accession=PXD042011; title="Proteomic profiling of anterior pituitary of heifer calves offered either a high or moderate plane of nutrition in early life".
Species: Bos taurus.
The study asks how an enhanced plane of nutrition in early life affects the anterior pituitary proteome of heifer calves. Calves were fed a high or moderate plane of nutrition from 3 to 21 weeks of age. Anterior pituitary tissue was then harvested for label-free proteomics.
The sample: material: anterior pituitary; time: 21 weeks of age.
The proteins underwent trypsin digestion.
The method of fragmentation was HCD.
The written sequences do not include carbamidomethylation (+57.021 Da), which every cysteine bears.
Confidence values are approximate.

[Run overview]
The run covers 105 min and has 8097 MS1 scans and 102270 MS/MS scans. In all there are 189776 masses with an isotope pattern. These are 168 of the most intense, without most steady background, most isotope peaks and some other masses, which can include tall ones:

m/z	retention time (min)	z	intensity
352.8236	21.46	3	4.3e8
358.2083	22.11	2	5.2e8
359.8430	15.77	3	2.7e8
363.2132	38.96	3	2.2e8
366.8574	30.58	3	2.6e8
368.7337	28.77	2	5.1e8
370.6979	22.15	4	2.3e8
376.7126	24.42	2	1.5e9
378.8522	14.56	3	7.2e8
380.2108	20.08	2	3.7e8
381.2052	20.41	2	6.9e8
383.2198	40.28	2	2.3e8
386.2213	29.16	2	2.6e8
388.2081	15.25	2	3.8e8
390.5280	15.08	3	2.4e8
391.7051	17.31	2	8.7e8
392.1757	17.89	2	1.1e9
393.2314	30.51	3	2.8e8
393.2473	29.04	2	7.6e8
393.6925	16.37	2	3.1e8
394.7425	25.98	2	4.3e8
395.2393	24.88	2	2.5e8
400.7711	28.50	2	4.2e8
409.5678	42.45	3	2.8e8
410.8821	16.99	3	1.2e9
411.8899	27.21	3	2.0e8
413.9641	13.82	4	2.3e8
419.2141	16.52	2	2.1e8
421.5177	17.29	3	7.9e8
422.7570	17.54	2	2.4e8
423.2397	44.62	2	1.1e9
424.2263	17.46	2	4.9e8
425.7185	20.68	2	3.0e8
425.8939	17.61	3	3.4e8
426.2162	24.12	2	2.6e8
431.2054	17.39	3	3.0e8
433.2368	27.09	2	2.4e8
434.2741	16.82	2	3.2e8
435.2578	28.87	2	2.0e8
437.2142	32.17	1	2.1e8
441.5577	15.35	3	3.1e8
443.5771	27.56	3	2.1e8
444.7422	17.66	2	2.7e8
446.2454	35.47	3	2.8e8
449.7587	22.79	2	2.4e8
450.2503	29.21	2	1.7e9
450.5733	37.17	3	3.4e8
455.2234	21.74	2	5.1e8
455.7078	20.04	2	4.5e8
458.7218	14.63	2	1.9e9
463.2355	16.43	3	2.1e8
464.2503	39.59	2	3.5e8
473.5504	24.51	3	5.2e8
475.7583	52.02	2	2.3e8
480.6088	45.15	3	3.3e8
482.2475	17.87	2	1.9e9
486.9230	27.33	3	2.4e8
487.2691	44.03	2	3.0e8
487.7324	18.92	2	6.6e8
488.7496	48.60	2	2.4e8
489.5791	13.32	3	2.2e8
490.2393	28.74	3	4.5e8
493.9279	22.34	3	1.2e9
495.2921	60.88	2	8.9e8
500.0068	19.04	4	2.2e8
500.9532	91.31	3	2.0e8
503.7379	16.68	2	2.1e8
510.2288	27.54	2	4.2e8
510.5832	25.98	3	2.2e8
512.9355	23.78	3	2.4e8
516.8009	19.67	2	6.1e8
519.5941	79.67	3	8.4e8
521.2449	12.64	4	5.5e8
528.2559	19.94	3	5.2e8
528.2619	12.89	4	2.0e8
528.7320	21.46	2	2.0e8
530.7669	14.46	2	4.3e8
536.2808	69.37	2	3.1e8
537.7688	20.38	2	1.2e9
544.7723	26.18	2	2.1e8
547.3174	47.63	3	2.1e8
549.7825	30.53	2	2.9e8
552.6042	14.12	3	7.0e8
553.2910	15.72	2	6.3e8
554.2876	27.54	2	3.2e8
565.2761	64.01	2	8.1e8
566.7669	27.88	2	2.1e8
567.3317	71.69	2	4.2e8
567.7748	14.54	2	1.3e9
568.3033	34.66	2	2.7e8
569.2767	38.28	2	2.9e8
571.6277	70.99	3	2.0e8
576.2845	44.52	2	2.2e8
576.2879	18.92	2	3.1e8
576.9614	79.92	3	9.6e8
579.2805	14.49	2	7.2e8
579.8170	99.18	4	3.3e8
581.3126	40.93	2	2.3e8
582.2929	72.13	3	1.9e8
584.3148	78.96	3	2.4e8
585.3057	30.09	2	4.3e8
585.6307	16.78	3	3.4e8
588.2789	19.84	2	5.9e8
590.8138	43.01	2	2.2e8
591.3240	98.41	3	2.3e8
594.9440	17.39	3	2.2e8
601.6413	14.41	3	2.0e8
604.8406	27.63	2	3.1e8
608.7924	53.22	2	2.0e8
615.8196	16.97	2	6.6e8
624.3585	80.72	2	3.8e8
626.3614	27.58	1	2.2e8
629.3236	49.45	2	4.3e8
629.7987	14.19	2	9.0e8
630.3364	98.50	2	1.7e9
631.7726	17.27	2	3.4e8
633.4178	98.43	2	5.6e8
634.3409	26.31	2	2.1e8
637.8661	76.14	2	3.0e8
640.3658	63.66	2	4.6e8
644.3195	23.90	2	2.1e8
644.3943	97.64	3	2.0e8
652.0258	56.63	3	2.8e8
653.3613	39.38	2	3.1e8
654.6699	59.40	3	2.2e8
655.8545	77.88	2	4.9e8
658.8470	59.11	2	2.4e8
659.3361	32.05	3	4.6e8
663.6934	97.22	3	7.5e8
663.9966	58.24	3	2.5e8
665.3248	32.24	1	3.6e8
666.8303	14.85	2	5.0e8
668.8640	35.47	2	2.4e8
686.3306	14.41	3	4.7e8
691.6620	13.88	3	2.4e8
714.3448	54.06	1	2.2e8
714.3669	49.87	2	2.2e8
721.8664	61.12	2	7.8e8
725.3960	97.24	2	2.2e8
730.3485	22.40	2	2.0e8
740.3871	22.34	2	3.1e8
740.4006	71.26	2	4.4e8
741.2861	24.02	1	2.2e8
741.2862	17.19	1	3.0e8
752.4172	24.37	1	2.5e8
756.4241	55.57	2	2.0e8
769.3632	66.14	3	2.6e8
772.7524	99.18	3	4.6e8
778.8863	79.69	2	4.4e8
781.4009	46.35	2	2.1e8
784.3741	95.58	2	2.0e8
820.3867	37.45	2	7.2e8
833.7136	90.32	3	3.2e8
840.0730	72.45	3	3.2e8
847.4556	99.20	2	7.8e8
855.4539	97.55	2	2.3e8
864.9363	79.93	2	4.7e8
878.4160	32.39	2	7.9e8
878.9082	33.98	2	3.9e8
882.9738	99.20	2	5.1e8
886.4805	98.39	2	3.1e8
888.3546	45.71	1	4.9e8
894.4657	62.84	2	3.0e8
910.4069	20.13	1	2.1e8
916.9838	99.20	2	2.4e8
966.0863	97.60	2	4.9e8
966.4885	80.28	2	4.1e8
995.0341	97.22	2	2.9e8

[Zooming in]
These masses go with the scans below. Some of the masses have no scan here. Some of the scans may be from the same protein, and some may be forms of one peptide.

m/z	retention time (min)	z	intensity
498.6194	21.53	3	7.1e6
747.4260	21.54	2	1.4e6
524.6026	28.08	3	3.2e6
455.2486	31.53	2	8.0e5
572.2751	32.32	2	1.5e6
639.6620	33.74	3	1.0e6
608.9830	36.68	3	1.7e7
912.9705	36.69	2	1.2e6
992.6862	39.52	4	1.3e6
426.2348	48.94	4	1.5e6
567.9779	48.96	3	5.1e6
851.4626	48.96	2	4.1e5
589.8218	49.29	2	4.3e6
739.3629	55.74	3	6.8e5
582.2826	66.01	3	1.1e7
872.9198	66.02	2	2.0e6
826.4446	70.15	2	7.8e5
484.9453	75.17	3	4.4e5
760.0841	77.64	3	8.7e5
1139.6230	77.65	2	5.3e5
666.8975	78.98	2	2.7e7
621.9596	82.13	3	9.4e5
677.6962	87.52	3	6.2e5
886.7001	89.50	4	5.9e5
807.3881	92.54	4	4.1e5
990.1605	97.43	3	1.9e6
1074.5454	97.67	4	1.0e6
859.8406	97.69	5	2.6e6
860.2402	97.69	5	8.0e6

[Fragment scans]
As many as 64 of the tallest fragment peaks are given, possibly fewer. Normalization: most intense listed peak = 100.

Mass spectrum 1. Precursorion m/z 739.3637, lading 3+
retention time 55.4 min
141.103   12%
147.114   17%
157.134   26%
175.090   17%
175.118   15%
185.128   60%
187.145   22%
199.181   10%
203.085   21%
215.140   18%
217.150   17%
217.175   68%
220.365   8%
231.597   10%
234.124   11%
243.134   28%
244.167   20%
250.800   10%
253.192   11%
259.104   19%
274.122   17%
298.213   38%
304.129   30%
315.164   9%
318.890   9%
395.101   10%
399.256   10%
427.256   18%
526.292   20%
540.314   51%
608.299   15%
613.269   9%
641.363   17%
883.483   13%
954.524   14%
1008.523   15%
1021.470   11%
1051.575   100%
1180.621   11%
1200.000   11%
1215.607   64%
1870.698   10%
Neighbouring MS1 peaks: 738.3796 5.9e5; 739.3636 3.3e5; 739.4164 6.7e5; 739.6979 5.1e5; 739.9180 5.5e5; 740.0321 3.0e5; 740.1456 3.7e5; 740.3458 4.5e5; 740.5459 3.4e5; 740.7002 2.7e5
Leading candidate: MAAQELSNGVPDSGHLYASIR
Est. probability: 60%
Peak annotations:
y1	175.118
y11	1215.607
y11²⁺	608.299
b2	203.085
b3	274.122
b20²⁺	1021.470
a2	175.090

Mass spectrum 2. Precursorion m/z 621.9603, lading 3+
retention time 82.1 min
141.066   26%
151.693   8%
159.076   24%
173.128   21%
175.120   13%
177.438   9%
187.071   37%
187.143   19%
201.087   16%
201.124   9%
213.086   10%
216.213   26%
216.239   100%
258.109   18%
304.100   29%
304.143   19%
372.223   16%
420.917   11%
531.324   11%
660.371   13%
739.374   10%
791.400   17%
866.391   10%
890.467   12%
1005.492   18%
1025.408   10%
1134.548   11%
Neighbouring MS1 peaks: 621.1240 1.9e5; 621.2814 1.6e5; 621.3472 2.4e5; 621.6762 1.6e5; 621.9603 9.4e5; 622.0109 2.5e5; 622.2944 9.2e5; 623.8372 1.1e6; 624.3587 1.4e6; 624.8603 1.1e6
Leading candidate: ADAEETLEDVMEEVRK
Est. probability: 99%
Peak annotations:
y4	531.324
y5	660.371
y6	791.400
y7	890.467
y8	1005.492
y9	1134.548
y12²⁺	739.374
b2	187.071
b3	258.109
a2	159.076

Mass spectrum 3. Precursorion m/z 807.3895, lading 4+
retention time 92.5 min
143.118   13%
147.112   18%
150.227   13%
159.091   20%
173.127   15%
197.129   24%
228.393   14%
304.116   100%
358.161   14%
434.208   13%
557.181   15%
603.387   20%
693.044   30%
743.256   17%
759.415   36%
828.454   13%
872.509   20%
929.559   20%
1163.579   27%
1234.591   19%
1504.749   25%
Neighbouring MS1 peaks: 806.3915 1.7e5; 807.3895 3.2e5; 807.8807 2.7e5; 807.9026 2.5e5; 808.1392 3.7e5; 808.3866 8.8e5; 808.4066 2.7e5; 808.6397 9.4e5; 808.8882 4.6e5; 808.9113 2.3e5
Leading candidate: ELDFWQEGWRLEHEDPNDPQTPLVFK at M+1
Est. probability: 60%
Peak annotations:
y1	147.112
y3²⁺	197.129
y5	603.387
b3	358.161
imm W	159.091

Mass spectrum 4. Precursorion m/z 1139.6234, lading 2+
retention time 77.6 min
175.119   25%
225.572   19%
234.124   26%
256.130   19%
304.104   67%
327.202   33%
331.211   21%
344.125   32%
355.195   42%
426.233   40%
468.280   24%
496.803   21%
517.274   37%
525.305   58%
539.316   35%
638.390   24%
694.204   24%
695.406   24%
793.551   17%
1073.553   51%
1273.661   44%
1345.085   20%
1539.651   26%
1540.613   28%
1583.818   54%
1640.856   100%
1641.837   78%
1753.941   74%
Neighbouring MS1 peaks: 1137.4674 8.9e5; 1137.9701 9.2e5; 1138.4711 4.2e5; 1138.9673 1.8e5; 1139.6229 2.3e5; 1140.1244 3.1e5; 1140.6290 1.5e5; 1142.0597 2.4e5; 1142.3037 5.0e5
Leading candidate: VAPSAVLGPNVSIGEGVTIGEGVR
Est. probability: 90%
Peak annotations:
y1	175.119
y3	331.211
y5	517.274
y11	1073.553
y13	1273.661
y16	1583.818
y17	1640.856
y18	1753.941
b4	355.195
b5	426.233
b6	525.305
b7	638.390
b8	695.406
a4	327.202
int(APS)	256.130
int(PSAVL)	468.280

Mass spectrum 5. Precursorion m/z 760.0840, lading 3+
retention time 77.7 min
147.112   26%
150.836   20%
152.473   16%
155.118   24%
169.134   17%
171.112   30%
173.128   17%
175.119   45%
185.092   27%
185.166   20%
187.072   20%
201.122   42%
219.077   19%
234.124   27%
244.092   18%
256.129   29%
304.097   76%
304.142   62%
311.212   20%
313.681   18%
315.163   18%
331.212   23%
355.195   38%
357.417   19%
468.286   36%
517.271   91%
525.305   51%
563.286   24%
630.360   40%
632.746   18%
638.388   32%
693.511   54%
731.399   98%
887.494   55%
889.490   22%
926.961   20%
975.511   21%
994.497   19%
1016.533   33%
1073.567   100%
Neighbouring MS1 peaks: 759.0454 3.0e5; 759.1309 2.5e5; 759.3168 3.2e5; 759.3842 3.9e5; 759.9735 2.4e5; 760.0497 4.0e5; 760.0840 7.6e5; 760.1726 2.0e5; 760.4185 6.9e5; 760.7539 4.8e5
Same neutral mass as scan 4, at another charge and at about the same time. Shared peaks include that scan's b4, b6, b7, y1, y3, y5 and y11.
Leading candidate: VAPSAVLGPNVSIGEGVTIGEGVR
Est. probability: 99%
Peak annotations:
y1	175.119
y3	331.212
y5	517.271
y6	630.360
y7	731.399
y9	887.494
y10	1016.533
y11	1073.567
b2	171.112
b4	355.195
b6	525.305
b7	638.388
b10-NH3	889.490
int(SI-CO)	173.128
int(PS)	185.092
int(GE)	187.072
int(SI)	201.122
int(GEG)	244.092
int(APS)	256.129

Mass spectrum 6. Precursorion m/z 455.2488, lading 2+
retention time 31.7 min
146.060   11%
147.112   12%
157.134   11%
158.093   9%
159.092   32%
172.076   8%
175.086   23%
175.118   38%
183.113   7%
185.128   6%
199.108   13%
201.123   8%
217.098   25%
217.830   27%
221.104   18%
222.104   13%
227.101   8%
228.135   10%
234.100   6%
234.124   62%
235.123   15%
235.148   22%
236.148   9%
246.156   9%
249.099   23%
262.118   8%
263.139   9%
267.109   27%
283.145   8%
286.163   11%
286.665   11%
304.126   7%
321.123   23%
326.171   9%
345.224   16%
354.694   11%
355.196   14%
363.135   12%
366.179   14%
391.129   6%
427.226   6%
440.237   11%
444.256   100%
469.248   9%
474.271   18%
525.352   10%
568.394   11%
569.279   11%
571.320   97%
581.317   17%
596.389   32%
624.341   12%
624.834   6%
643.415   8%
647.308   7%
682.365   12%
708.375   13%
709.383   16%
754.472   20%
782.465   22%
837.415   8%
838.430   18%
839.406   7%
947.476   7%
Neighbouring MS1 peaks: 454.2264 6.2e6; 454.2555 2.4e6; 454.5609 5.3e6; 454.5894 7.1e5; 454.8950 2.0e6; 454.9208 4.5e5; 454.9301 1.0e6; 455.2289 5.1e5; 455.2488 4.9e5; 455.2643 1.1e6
Leading candidate: NLIEHQR
Est. probability: 45%
Close rivals: NLLEHQR (confidence 45%)
The sequence fits with Ile and with Leu.
Peak annotations, taking the likeliest candidate:
y1	175.118
y3	440.237
y4	569.279
y5	682.365
b2	228.135
y1-NH3	158.093

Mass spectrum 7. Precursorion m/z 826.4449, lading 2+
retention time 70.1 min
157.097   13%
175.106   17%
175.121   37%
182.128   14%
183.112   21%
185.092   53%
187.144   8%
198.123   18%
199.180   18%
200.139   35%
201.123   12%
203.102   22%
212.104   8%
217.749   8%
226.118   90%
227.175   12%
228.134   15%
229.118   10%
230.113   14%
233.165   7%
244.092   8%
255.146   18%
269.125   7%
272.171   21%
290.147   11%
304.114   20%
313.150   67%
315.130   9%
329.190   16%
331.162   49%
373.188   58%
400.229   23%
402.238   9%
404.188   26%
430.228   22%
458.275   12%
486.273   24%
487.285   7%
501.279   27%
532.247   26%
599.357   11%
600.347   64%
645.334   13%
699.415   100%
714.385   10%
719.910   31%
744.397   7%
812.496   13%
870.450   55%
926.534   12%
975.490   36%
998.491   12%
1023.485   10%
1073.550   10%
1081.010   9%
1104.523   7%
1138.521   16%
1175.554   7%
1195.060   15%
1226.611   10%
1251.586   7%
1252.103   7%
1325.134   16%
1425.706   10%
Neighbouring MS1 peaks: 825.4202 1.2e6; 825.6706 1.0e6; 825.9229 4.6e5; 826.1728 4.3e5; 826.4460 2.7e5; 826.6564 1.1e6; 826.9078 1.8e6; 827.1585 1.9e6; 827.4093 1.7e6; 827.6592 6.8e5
Leading candidate: LIAQDLQPMLEAPGR
Est. probability: 90%
Peak annotations:
y1	175.121
y3	329.190
y4	400.229
y8	870.450
y9	998.491
y11	1226.611
y13	1425.706
b2	227.175
a2	199.180

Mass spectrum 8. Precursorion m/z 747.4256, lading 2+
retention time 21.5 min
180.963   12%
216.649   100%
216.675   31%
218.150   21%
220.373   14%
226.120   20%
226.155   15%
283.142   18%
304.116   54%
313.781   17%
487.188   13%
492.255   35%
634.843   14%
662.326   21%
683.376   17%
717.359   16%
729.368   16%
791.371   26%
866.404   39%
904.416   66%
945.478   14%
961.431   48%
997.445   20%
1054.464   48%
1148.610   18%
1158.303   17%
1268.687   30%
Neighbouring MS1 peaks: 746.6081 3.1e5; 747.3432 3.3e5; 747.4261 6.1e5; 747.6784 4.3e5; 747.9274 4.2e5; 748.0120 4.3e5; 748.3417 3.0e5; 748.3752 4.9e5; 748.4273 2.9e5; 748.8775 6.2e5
Leading candidate: KPPLLNNANSVQAK
Est. probability: 90%
Peak annotations:
y2	218.150
y9	945.478
y12	1268.687
y12²⁺	634.843
y13²⁺	683.376
b2	226.155

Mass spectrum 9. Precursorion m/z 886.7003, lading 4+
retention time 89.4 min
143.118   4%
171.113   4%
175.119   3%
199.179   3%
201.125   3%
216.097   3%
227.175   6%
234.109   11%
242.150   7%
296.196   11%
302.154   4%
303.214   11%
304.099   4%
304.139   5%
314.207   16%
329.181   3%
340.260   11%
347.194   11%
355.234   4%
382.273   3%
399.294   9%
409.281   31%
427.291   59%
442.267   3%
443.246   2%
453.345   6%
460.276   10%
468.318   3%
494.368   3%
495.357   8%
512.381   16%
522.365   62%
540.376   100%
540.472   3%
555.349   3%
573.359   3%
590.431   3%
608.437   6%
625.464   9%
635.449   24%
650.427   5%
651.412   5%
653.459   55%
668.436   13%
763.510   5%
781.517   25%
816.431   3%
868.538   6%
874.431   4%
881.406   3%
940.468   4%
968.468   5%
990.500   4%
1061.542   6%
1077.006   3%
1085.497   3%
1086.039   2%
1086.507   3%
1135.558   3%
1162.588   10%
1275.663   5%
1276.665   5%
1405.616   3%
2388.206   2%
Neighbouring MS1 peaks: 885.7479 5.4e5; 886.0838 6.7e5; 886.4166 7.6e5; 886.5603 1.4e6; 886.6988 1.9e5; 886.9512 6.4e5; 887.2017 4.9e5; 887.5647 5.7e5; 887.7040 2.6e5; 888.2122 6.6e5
Leading candidate: REELGFRPEFSASQLMGFSVLTAEDQETLKK
Est. probability: 60%
Peak annotations:
y8	990.500
y9	1061.542
y10	1162.588
y11	1275.663
b8³⁺	329.181
b15²⁺	874.431
b17²⁺	968.468
b19²⁺	1085.497
b19-NH3²⁺	1077.006
y11 M+1	1276.665

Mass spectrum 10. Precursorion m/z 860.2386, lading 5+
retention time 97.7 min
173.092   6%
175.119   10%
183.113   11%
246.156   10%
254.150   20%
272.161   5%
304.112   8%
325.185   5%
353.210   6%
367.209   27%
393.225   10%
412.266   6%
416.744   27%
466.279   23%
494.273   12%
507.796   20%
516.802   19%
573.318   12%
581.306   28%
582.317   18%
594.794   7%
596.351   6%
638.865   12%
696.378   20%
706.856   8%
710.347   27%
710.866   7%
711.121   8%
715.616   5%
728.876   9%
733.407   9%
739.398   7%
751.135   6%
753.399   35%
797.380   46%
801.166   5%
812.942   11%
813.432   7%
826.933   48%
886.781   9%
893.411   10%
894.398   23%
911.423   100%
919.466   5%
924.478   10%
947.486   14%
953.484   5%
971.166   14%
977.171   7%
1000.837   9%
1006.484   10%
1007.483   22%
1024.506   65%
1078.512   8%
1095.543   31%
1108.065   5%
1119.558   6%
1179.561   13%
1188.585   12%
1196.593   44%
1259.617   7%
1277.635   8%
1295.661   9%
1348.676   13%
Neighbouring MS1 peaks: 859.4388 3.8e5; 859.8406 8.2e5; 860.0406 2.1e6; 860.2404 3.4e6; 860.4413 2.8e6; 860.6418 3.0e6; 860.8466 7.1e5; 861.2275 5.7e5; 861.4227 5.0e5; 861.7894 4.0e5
Leading candidate: RAALPSHVVTMLDNFPTNLHPMSQLSAAVTALNSESTFAR at M+2
Est. probability: 60%
Close rivals: RAALPSHVVTMLDNFPTN[Deamidated]LHPMSQLSAAVTALNSESTFAR at M+1 (confidence 20%); RAALPSHVVTMLDNFPTNLHPMSQ[Deamidated]LSAAVTALNSESTFAR at M+1 (confidence 15%)
A deamidated peptide is hard to tell from a heavier isotope of the unmodified one.
Peak annotations, taking the likeliest candidate:
y1	175.119
y2	246.156
y3	393.225
y4	494.273
y5	581.306
y6	710.347
y7	797.380
y8	911.423
y9	1024.506
y10	1095.543
y11	1196.593
y12	1295.661
b4	412.266
b6	596.351
b7	733.407
b7²⁺	367.209
b8²⁺	416.744
b9²⁺	466.279
b10²⁺	516.802
b11²⁺	582.317
b12²⁺	638.865
b13²⁺	696.378
b14²⁺	753.399
b15²⁺	826.933
b24³⁺	886.781
b25³⁺	924.478
b26³⁺	953.484
b27³⁺	977.171
b28³⁺	1000.837
y8-H2O	893.411
y8-NH3	894.398
y9-NH3	1007.483
y10-NH3	1078.512
y11-NH3	1179.561
y13-H2O	1348.676
b10-H2O²⁺	507.796
b11-H2O²⁺	573.318
int(TA)	173.092
int(LSA-H2O)	254.150
int(LSA)	272.161
int(SES)	304.112

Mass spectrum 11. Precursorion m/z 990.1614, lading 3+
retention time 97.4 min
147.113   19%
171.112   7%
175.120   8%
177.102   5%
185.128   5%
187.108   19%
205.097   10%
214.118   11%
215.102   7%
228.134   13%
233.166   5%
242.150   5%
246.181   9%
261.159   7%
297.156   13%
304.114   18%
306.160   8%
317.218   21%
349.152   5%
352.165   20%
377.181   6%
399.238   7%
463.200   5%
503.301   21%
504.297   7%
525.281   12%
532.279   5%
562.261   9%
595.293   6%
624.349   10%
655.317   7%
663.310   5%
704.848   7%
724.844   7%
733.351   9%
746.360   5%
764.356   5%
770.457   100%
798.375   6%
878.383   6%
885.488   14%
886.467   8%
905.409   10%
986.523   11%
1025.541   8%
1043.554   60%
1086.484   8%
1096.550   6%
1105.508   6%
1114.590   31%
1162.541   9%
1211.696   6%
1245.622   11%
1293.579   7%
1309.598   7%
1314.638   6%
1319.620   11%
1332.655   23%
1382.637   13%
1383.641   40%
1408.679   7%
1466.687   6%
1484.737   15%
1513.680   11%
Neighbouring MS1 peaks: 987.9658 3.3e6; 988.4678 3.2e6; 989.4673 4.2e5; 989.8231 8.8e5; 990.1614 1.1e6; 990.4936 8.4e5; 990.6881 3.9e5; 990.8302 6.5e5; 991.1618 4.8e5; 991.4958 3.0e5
Leading candidate: VNYGQTTNINGFVGAVSMAGTDPGLWAVK at M+1
Est. probability: 99%
Peak annotations:
y1	147.113
y2	246.181
y3	317.218
y4	503.301
y7	770.457
y8	885.488
y9	986.523
y10	1043.554
y11	1114.590
y12	1245.622
y13	1332.655
b2	214.118
b3	377.181
b5	562.261
b6	663.310
b7	764.356
b8	878.383
b10	1105.508
b11	1162.541
b12	1309.598
b13	1408.679
y10-H2O	1025.541
y13-H2O	1314.638
y15-H2O	1484.737
b7-H2O	746.360
int(AV)	171.112
int(GF-CO)	177.102
int(VS)	187.108
int(GF)	205.097
int(NI)	228.134
int(YGQ)	349.152
int(PGLWA)	525.281
int(PGLWAV)	624.349

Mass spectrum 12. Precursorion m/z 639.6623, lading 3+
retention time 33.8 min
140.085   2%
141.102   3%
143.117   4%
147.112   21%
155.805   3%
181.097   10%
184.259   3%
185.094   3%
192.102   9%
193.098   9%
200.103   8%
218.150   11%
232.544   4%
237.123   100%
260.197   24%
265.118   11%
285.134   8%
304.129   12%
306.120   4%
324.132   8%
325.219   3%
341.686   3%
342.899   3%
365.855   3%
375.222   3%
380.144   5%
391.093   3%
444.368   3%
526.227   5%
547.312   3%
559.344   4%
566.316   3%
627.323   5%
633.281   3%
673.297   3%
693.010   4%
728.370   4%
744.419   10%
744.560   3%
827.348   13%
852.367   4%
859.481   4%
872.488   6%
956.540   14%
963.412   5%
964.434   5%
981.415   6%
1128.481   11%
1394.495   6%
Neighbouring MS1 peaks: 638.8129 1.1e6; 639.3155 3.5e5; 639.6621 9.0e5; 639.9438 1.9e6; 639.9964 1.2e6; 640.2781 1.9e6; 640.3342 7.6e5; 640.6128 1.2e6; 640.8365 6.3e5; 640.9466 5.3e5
Leading candidate: FHGTALTSTEQGQEVIAK
Est. probability: 90%
Peak annotations:
y1	147.112
y2	218.150
y5	559.344
y7	744.419
y8	872.488
b2	285.134
b6	627.323
b7	728.370
Probably co-isolated: TYDATTHFETTCDDIK [z=3] - y2 260.197, b2 265.118, y3 375.222, b3 380.144, y8 981.415, y9 1128.481

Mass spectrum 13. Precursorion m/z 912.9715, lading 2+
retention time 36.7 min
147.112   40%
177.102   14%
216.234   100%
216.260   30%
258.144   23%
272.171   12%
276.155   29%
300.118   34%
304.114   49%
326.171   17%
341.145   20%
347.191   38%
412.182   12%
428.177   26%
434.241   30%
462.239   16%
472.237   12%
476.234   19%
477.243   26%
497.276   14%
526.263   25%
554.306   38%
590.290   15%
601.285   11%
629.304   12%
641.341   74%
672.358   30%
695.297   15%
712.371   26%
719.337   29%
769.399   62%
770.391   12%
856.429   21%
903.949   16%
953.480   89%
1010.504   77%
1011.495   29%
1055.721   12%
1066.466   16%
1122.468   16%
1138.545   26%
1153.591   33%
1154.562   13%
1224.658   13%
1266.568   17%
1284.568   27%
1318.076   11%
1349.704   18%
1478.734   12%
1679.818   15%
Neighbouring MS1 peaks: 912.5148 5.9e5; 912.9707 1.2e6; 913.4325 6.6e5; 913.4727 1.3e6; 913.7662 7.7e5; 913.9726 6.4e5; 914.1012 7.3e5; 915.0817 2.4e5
Leading candidate: EGATLEGERPLPVEAEK
Est. probability: 90%
Peak annotations:
y1	147.112
y2	276.155
y3	347.191
y4	476.234
y6	672.358
y11	1224.658
b5	472.237
b6	601.285
b11	1153.591
b13	1349.704
b14	1478.734
y2-H2O	258.144
b4-H2O	341.145
int(PVE)	326.171

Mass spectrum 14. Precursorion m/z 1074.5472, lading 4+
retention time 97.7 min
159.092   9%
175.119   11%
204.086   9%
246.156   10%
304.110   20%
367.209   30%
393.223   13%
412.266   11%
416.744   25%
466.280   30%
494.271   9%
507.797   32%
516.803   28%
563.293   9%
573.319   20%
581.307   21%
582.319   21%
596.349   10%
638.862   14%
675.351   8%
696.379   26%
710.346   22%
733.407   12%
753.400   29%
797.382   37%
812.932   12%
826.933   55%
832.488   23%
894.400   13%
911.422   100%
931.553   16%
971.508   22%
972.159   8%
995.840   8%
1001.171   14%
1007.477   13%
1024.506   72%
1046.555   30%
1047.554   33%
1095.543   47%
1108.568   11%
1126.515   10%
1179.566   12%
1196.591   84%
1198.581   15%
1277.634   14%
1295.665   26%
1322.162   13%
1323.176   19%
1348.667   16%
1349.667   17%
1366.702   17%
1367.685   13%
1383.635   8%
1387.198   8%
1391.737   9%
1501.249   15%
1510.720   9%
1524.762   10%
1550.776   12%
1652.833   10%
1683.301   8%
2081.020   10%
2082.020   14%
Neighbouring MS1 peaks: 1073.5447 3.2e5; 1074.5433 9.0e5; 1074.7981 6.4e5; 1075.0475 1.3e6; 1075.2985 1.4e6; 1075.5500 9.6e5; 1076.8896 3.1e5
Leading candidate: RAALPSHVVTMLDNFPTNLHPMSQLSAAVTALNSESTFAR
Est. probability: 99%
Peak annotations:
y1	175.119
y2	246.156
y3	393.223
y4	494.271
y5	581.307
y6	710.346
y7	797.382
y8	911.422
y9	1024.506
y10	1095.543
y11	1196.591
y12	1295.665
y13	1366.702
y15	1524.762
y20	2081.020
y25²⁺	1322.162
b4	412.266
b6	596.349
b7	733.407
b7²⁺	367.209
b8	832.488
b8²⁺	416.744
b9	931.553
b9²⁺	466.280
b10²⁺	516.803
b11²⁺	582.319
b12²⁺	638.862
b13	1391.737
b13²⁺	696.379
b14²⁺	753.400
b15	1652.833
b15²⁺	826.933
y5-H2O	563.293
y8-NH3	894.400
y9-NH3	1007.477
y11-NH3	1179.566
y12-H2O	1277.634
y13-H2O	1348.667
y13-NH3	1349.667
y13-NH3²⁺	675.351
y26-NH3²⁺	1387.198
y28-H2O²⁺	1501.249
b10-H2O²⁺	507.797
b11-H2O²⁺	573.319
y20 M+1	2082.020

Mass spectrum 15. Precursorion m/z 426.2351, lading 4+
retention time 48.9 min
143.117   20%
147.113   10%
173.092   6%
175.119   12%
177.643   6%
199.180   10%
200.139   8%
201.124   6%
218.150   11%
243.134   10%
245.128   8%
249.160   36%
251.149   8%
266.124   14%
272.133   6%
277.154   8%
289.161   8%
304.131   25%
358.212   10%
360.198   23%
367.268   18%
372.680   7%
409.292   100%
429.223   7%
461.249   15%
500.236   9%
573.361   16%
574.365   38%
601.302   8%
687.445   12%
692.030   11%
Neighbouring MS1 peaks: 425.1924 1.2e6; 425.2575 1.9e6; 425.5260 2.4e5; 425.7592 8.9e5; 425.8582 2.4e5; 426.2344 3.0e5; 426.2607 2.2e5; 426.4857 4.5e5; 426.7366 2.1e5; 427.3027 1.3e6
Leading candidate: HQPHPFLLLGTTANR
Est. probability: 99%
Peak annotations:
y1	175.119
y2	289.161
y3	360.198
y4	461.249
b2	266.124
b4	500.236
b6²⁺	372.680
b7²⁺	429.223
y2-NH3	272.133
y6-H2O	601.302
int(PFL)	358.212

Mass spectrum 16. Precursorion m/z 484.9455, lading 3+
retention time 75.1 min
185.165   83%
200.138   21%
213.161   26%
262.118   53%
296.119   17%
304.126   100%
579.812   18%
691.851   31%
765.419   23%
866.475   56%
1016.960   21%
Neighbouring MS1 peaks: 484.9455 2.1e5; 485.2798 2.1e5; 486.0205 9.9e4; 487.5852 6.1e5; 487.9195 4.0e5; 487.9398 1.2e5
Leading candidate: VLFNITFDSIKR
Est. probability: 90%
Peak annotations:
y6	765.419
y7	866.475
b2	213.161
y3-NH3²⁺	200.138
a2	185.165
int(FN)	262.118

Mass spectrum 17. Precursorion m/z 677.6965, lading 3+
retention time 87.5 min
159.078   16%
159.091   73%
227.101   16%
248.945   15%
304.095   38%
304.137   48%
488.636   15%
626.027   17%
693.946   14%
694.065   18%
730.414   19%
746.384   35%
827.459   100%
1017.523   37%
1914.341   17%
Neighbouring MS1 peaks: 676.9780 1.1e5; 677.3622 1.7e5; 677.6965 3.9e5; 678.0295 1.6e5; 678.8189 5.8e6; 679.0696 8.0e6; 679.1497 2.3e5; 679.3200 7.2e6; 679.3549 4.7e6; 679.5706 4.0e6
Leading candidate: YRESPLISAWPEELIAR at M+1
Est. probability: 90%
Peak annotations:
y6	730.414
y7	827.459
b6	746.384
b9	1017.523
int(SA)	159.078
int(PE)	227.101
imm W	159.091

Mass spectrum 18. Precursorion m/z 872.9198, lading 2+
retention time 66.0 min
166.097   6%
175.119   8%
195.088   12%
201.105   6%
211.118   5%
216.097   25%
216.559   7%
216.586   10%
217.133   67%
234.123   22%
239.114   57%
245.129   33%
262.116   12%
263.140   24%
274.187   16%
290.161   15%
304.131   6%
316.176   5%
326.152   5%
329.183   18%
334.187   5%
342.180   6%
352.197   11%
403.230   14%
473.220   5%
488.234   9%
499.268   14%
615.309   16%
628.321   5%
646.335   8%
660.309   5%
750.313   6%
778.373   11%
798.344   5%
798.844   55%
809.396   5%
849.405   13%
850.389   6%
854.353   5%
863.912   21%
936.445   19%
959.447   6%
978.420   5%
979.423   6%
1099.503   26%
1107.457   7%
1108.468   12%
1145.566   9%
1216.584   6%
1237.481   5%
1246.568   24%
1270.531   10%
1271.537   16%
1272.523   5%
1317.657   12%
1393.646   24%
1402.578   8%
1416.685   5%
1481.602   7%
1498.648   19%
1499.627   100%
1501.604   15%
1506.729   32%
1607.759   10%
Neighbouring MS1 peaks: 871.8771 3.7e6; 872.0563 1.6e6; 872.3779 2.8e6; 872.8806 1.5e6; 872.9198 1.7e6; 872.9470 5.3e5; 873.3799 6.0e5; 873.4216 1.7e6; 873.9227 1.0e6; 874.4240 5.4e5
Leading candidate: HTLFFYSAYPDEVR
Est. probability: 99%
Peak annotations:
y1	175.119
y2	274.187
y3	403.230
y5	615.309
y6	778.373
y7	849.405
y8	936.445
y9	1099.503
y10	1246.568
y11	1393.646
y12	1506.729
y13	1607.759
b2	239.114
b3	352.197
b4	499.268
b5	646.335
b6	809.396
b3-H2O	334.187
b5-H2O	628.321
a2	211.118
prec-H2O²⁺	863.912

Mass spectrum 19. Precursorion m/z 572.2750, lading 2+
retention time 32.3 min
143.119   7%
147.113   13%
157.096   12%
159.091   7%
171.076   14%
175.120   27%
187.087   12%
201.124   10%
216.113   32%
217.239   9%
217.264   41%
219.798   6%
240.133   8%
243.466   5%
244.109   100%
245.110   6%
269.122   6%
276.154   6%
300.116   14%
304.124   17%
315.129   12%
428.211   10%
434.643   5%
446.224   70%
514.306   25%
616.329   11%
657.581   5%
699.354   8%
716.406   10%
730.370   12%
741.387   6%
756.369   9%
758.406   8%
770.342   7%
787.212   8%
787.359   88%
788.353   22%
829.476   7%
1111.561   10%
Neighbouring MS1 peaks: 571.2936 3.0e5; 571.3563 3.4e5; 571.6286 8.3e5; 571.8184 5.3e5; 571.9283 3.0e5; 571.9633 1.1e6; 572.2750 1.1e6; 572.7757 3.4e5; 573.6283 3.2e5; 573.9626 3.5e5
Leading candidate: GWIPGNEENK
Est. probability: 50%
Peak annotations:
y1	147.113
y7	787.359
b2	244.109
y7-NH3	770.342
a2	216.113
int(PGN)	269.122
imm W	159.091

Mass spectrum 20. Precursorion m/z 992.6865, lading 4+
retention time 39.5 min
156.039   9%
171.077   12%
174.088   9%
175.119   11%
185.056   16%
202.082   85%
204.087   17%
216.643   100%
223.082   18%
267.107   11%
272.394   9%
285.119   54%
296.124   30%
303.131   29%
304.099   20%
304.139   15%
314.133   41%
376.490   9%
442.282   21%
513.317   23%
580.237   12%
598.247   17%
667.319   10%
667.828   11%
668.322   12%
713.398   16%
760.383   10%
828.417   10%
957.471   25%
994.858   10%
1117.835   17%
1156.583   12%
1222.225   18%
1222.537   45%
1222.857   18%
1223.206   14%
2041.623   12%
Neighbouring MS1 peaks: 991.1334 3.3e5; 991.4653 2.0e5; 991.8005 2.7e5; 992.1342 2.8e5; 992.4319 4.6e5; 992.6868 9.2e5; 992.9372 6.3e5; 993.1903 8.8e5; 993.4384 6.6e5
Leading candidate: NSTPSEPGSGRGPPQEEEEEEEEEEAAKEDAEAPGLR at M+1
Est. probability: 90%
Peak annotations:
y1	175.119
y4	442.282
y5	513.317
y7	713.398
y8	828.417
y9	957.471
y11	1156.583
y31³⁺	1117.835
y34³⁺	1222.225
b2	202.082
b3	303.131
b2-NH3	185.056
b3-H2O	285.119
b6-H2O	598.247
a2	174.088

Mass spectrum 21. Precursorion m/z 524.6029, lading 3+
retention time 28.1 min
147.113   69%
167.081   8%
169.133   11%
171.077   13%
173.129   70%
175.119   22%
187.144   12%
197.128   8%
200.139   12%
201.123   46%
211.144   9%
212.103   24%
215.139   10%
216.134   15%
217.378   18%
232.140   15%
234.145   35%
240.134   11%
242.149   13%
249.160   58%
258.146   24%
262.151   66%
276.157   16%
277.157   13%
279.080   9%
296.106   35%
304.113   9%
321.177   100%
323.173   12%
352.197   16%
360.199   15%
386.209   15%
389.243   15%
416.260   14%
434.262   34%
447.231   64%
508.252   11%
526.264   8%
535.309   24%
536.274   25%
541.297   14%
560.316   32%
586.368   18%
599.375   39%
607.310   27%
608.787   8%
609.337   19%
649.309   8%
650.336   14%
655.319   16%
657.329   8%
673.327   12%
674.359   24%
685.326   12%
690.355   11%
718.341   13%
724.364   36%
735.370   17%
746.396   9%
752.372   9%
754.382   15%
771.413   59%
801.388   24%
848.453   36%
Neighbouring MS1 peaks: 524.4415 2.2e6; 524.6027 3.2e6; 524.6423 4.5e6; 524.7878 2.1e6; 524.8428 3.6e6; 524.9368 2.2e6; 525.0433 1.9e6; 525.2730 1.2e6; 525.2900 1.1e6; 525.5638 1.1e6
Leading candidate: TLHSSFQPNISQGR
Est. probability: 99%
Peak annotations:
y1	175.119
y2	232.140
y3	360.199
y4	447.231
y5	560.316
y6	674.359
y7	771.413
y7²⁺	386.209
b2	215.139
b3	352.197
b5	526.264
b6	673.327
b7	801.388
y6-NH3	657.329
y7-NH3	754.382
b2-H2O	197.128
b5-H2O	508.252
b6-H2O	655.319
a2	187.144

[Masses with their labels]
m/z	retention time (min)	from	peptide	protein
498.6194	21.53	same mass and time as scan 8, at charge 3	KPPLLNNANSVQAK	PARP1
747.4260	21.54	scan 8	KPPLLNNANSVQAK	PARP1
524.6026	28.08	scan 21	TLHSSFQPNISQGR	MYOF
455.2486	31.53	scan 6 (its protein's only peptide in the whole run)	NLIEHQR (I or L uncertain)	ZNF865 (rests on one peptide)
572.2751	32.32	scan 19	GWIPGNEENK (uncertain)	MYOF, if the peptide is right
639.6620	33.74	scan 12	FHGTALTSTEQGQEVIAK	SPSB1
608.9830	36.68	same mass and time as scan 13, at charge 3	EGATLEGERPLPVEAEK	HDGF
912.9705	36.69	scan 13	EGATLEGERPLPVEAEK	HDGF
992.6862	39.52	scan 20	NSTPSEPGSGRGPPQEEEEEEEEEEAAKEDAEAPGLR at M+1	HDGF
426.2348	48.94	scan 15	HQPHPFLLLGTTANR	GMPPA
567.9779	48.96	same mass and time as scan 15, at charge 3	HQPHPFLLLGTTANR	GMPPA
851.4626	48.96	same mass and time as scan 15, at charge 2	HQPHPFLLLGTTANR	GMPPA
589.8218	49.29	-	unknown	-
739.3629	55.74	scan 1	MAAQELSNGVPDSGHLYASIR (uncertain)	PITRM1, if the peptide is right
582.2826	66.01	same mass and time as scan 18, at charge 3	HTLFFYSAYPDEVR	ARSA
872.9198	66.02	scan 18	HTLFFYSAYPDEVR	ARSA
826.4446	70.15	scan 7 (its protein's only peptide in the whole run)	LIAQDLQPMLEAPGR	JPH4 (rests on one peptide)
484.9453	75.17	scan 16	VLFNITFDSIKR	RIC8A
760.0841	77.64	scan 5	VAPSAVLGPNVSIGEGVTIGEGVR	GMPPA
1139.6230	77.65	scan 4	VAPSAVLGPNVSIGEGVTIGEGVR	GMPPA
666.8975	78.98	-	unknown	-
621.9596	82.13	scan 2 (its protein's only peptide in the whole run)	ADAEETLEDVMEEVRK	LMBRD2 (rests on one peptide)
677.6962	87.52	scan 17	YRESPLISAWPEELIAR at M+1	SPSB1
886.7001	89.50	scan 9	REELGFRPEFSASQLMGFSVLTAEDQETLKK (uncertain)	a variant or close relative of PARP1, if the peptide is right
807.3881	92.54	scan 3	ELDFWQEGWRLEHEDPNDPQTPLVFK at M+1 (uncertain)	PITRM1, if the peptide is right
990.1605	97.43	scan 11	VNYGQTTNINGFVGAVSMAGTDPGLWAVK at M+1	PCYOX1
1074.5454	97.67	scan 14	RAALPSHVVTMLDNFPTNLHPMSQLSAAVTALNSESTFAR	CS
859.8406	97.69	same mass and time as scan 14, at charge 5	RAALPSHVVTMLDNFPTNLHPMSQLSAAVTALNSESTFAR	CS
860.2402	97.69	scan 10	RAALPSHVVTMLDNFPTNLHPMSQLSAAVTALNSESTFAR at M+2 (uncertain)	CS

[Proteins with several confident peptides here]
- Scans 4, 5 and 15: 2 peptides of Mannose-1-phosphate guanylyltransferase regulatory subunit alpha (GMPPA, E1BEN4). These scans cover residues 132-146 and 295-318 of its 420 residues.
- Scans 12 and 17: 2 peptides of GDH/6PGL endoplasmic bifunctional protein (SPSB1, A0AAA9SPV0). These scans cover residues 74-91 and 563-579 of its 804 residues.
- Scans 13 and 20: 2 peptides of Hepatoma-derived growth factor (HDGF, Q9XSK7). These scans cover residues 181-234 of its 239 residues.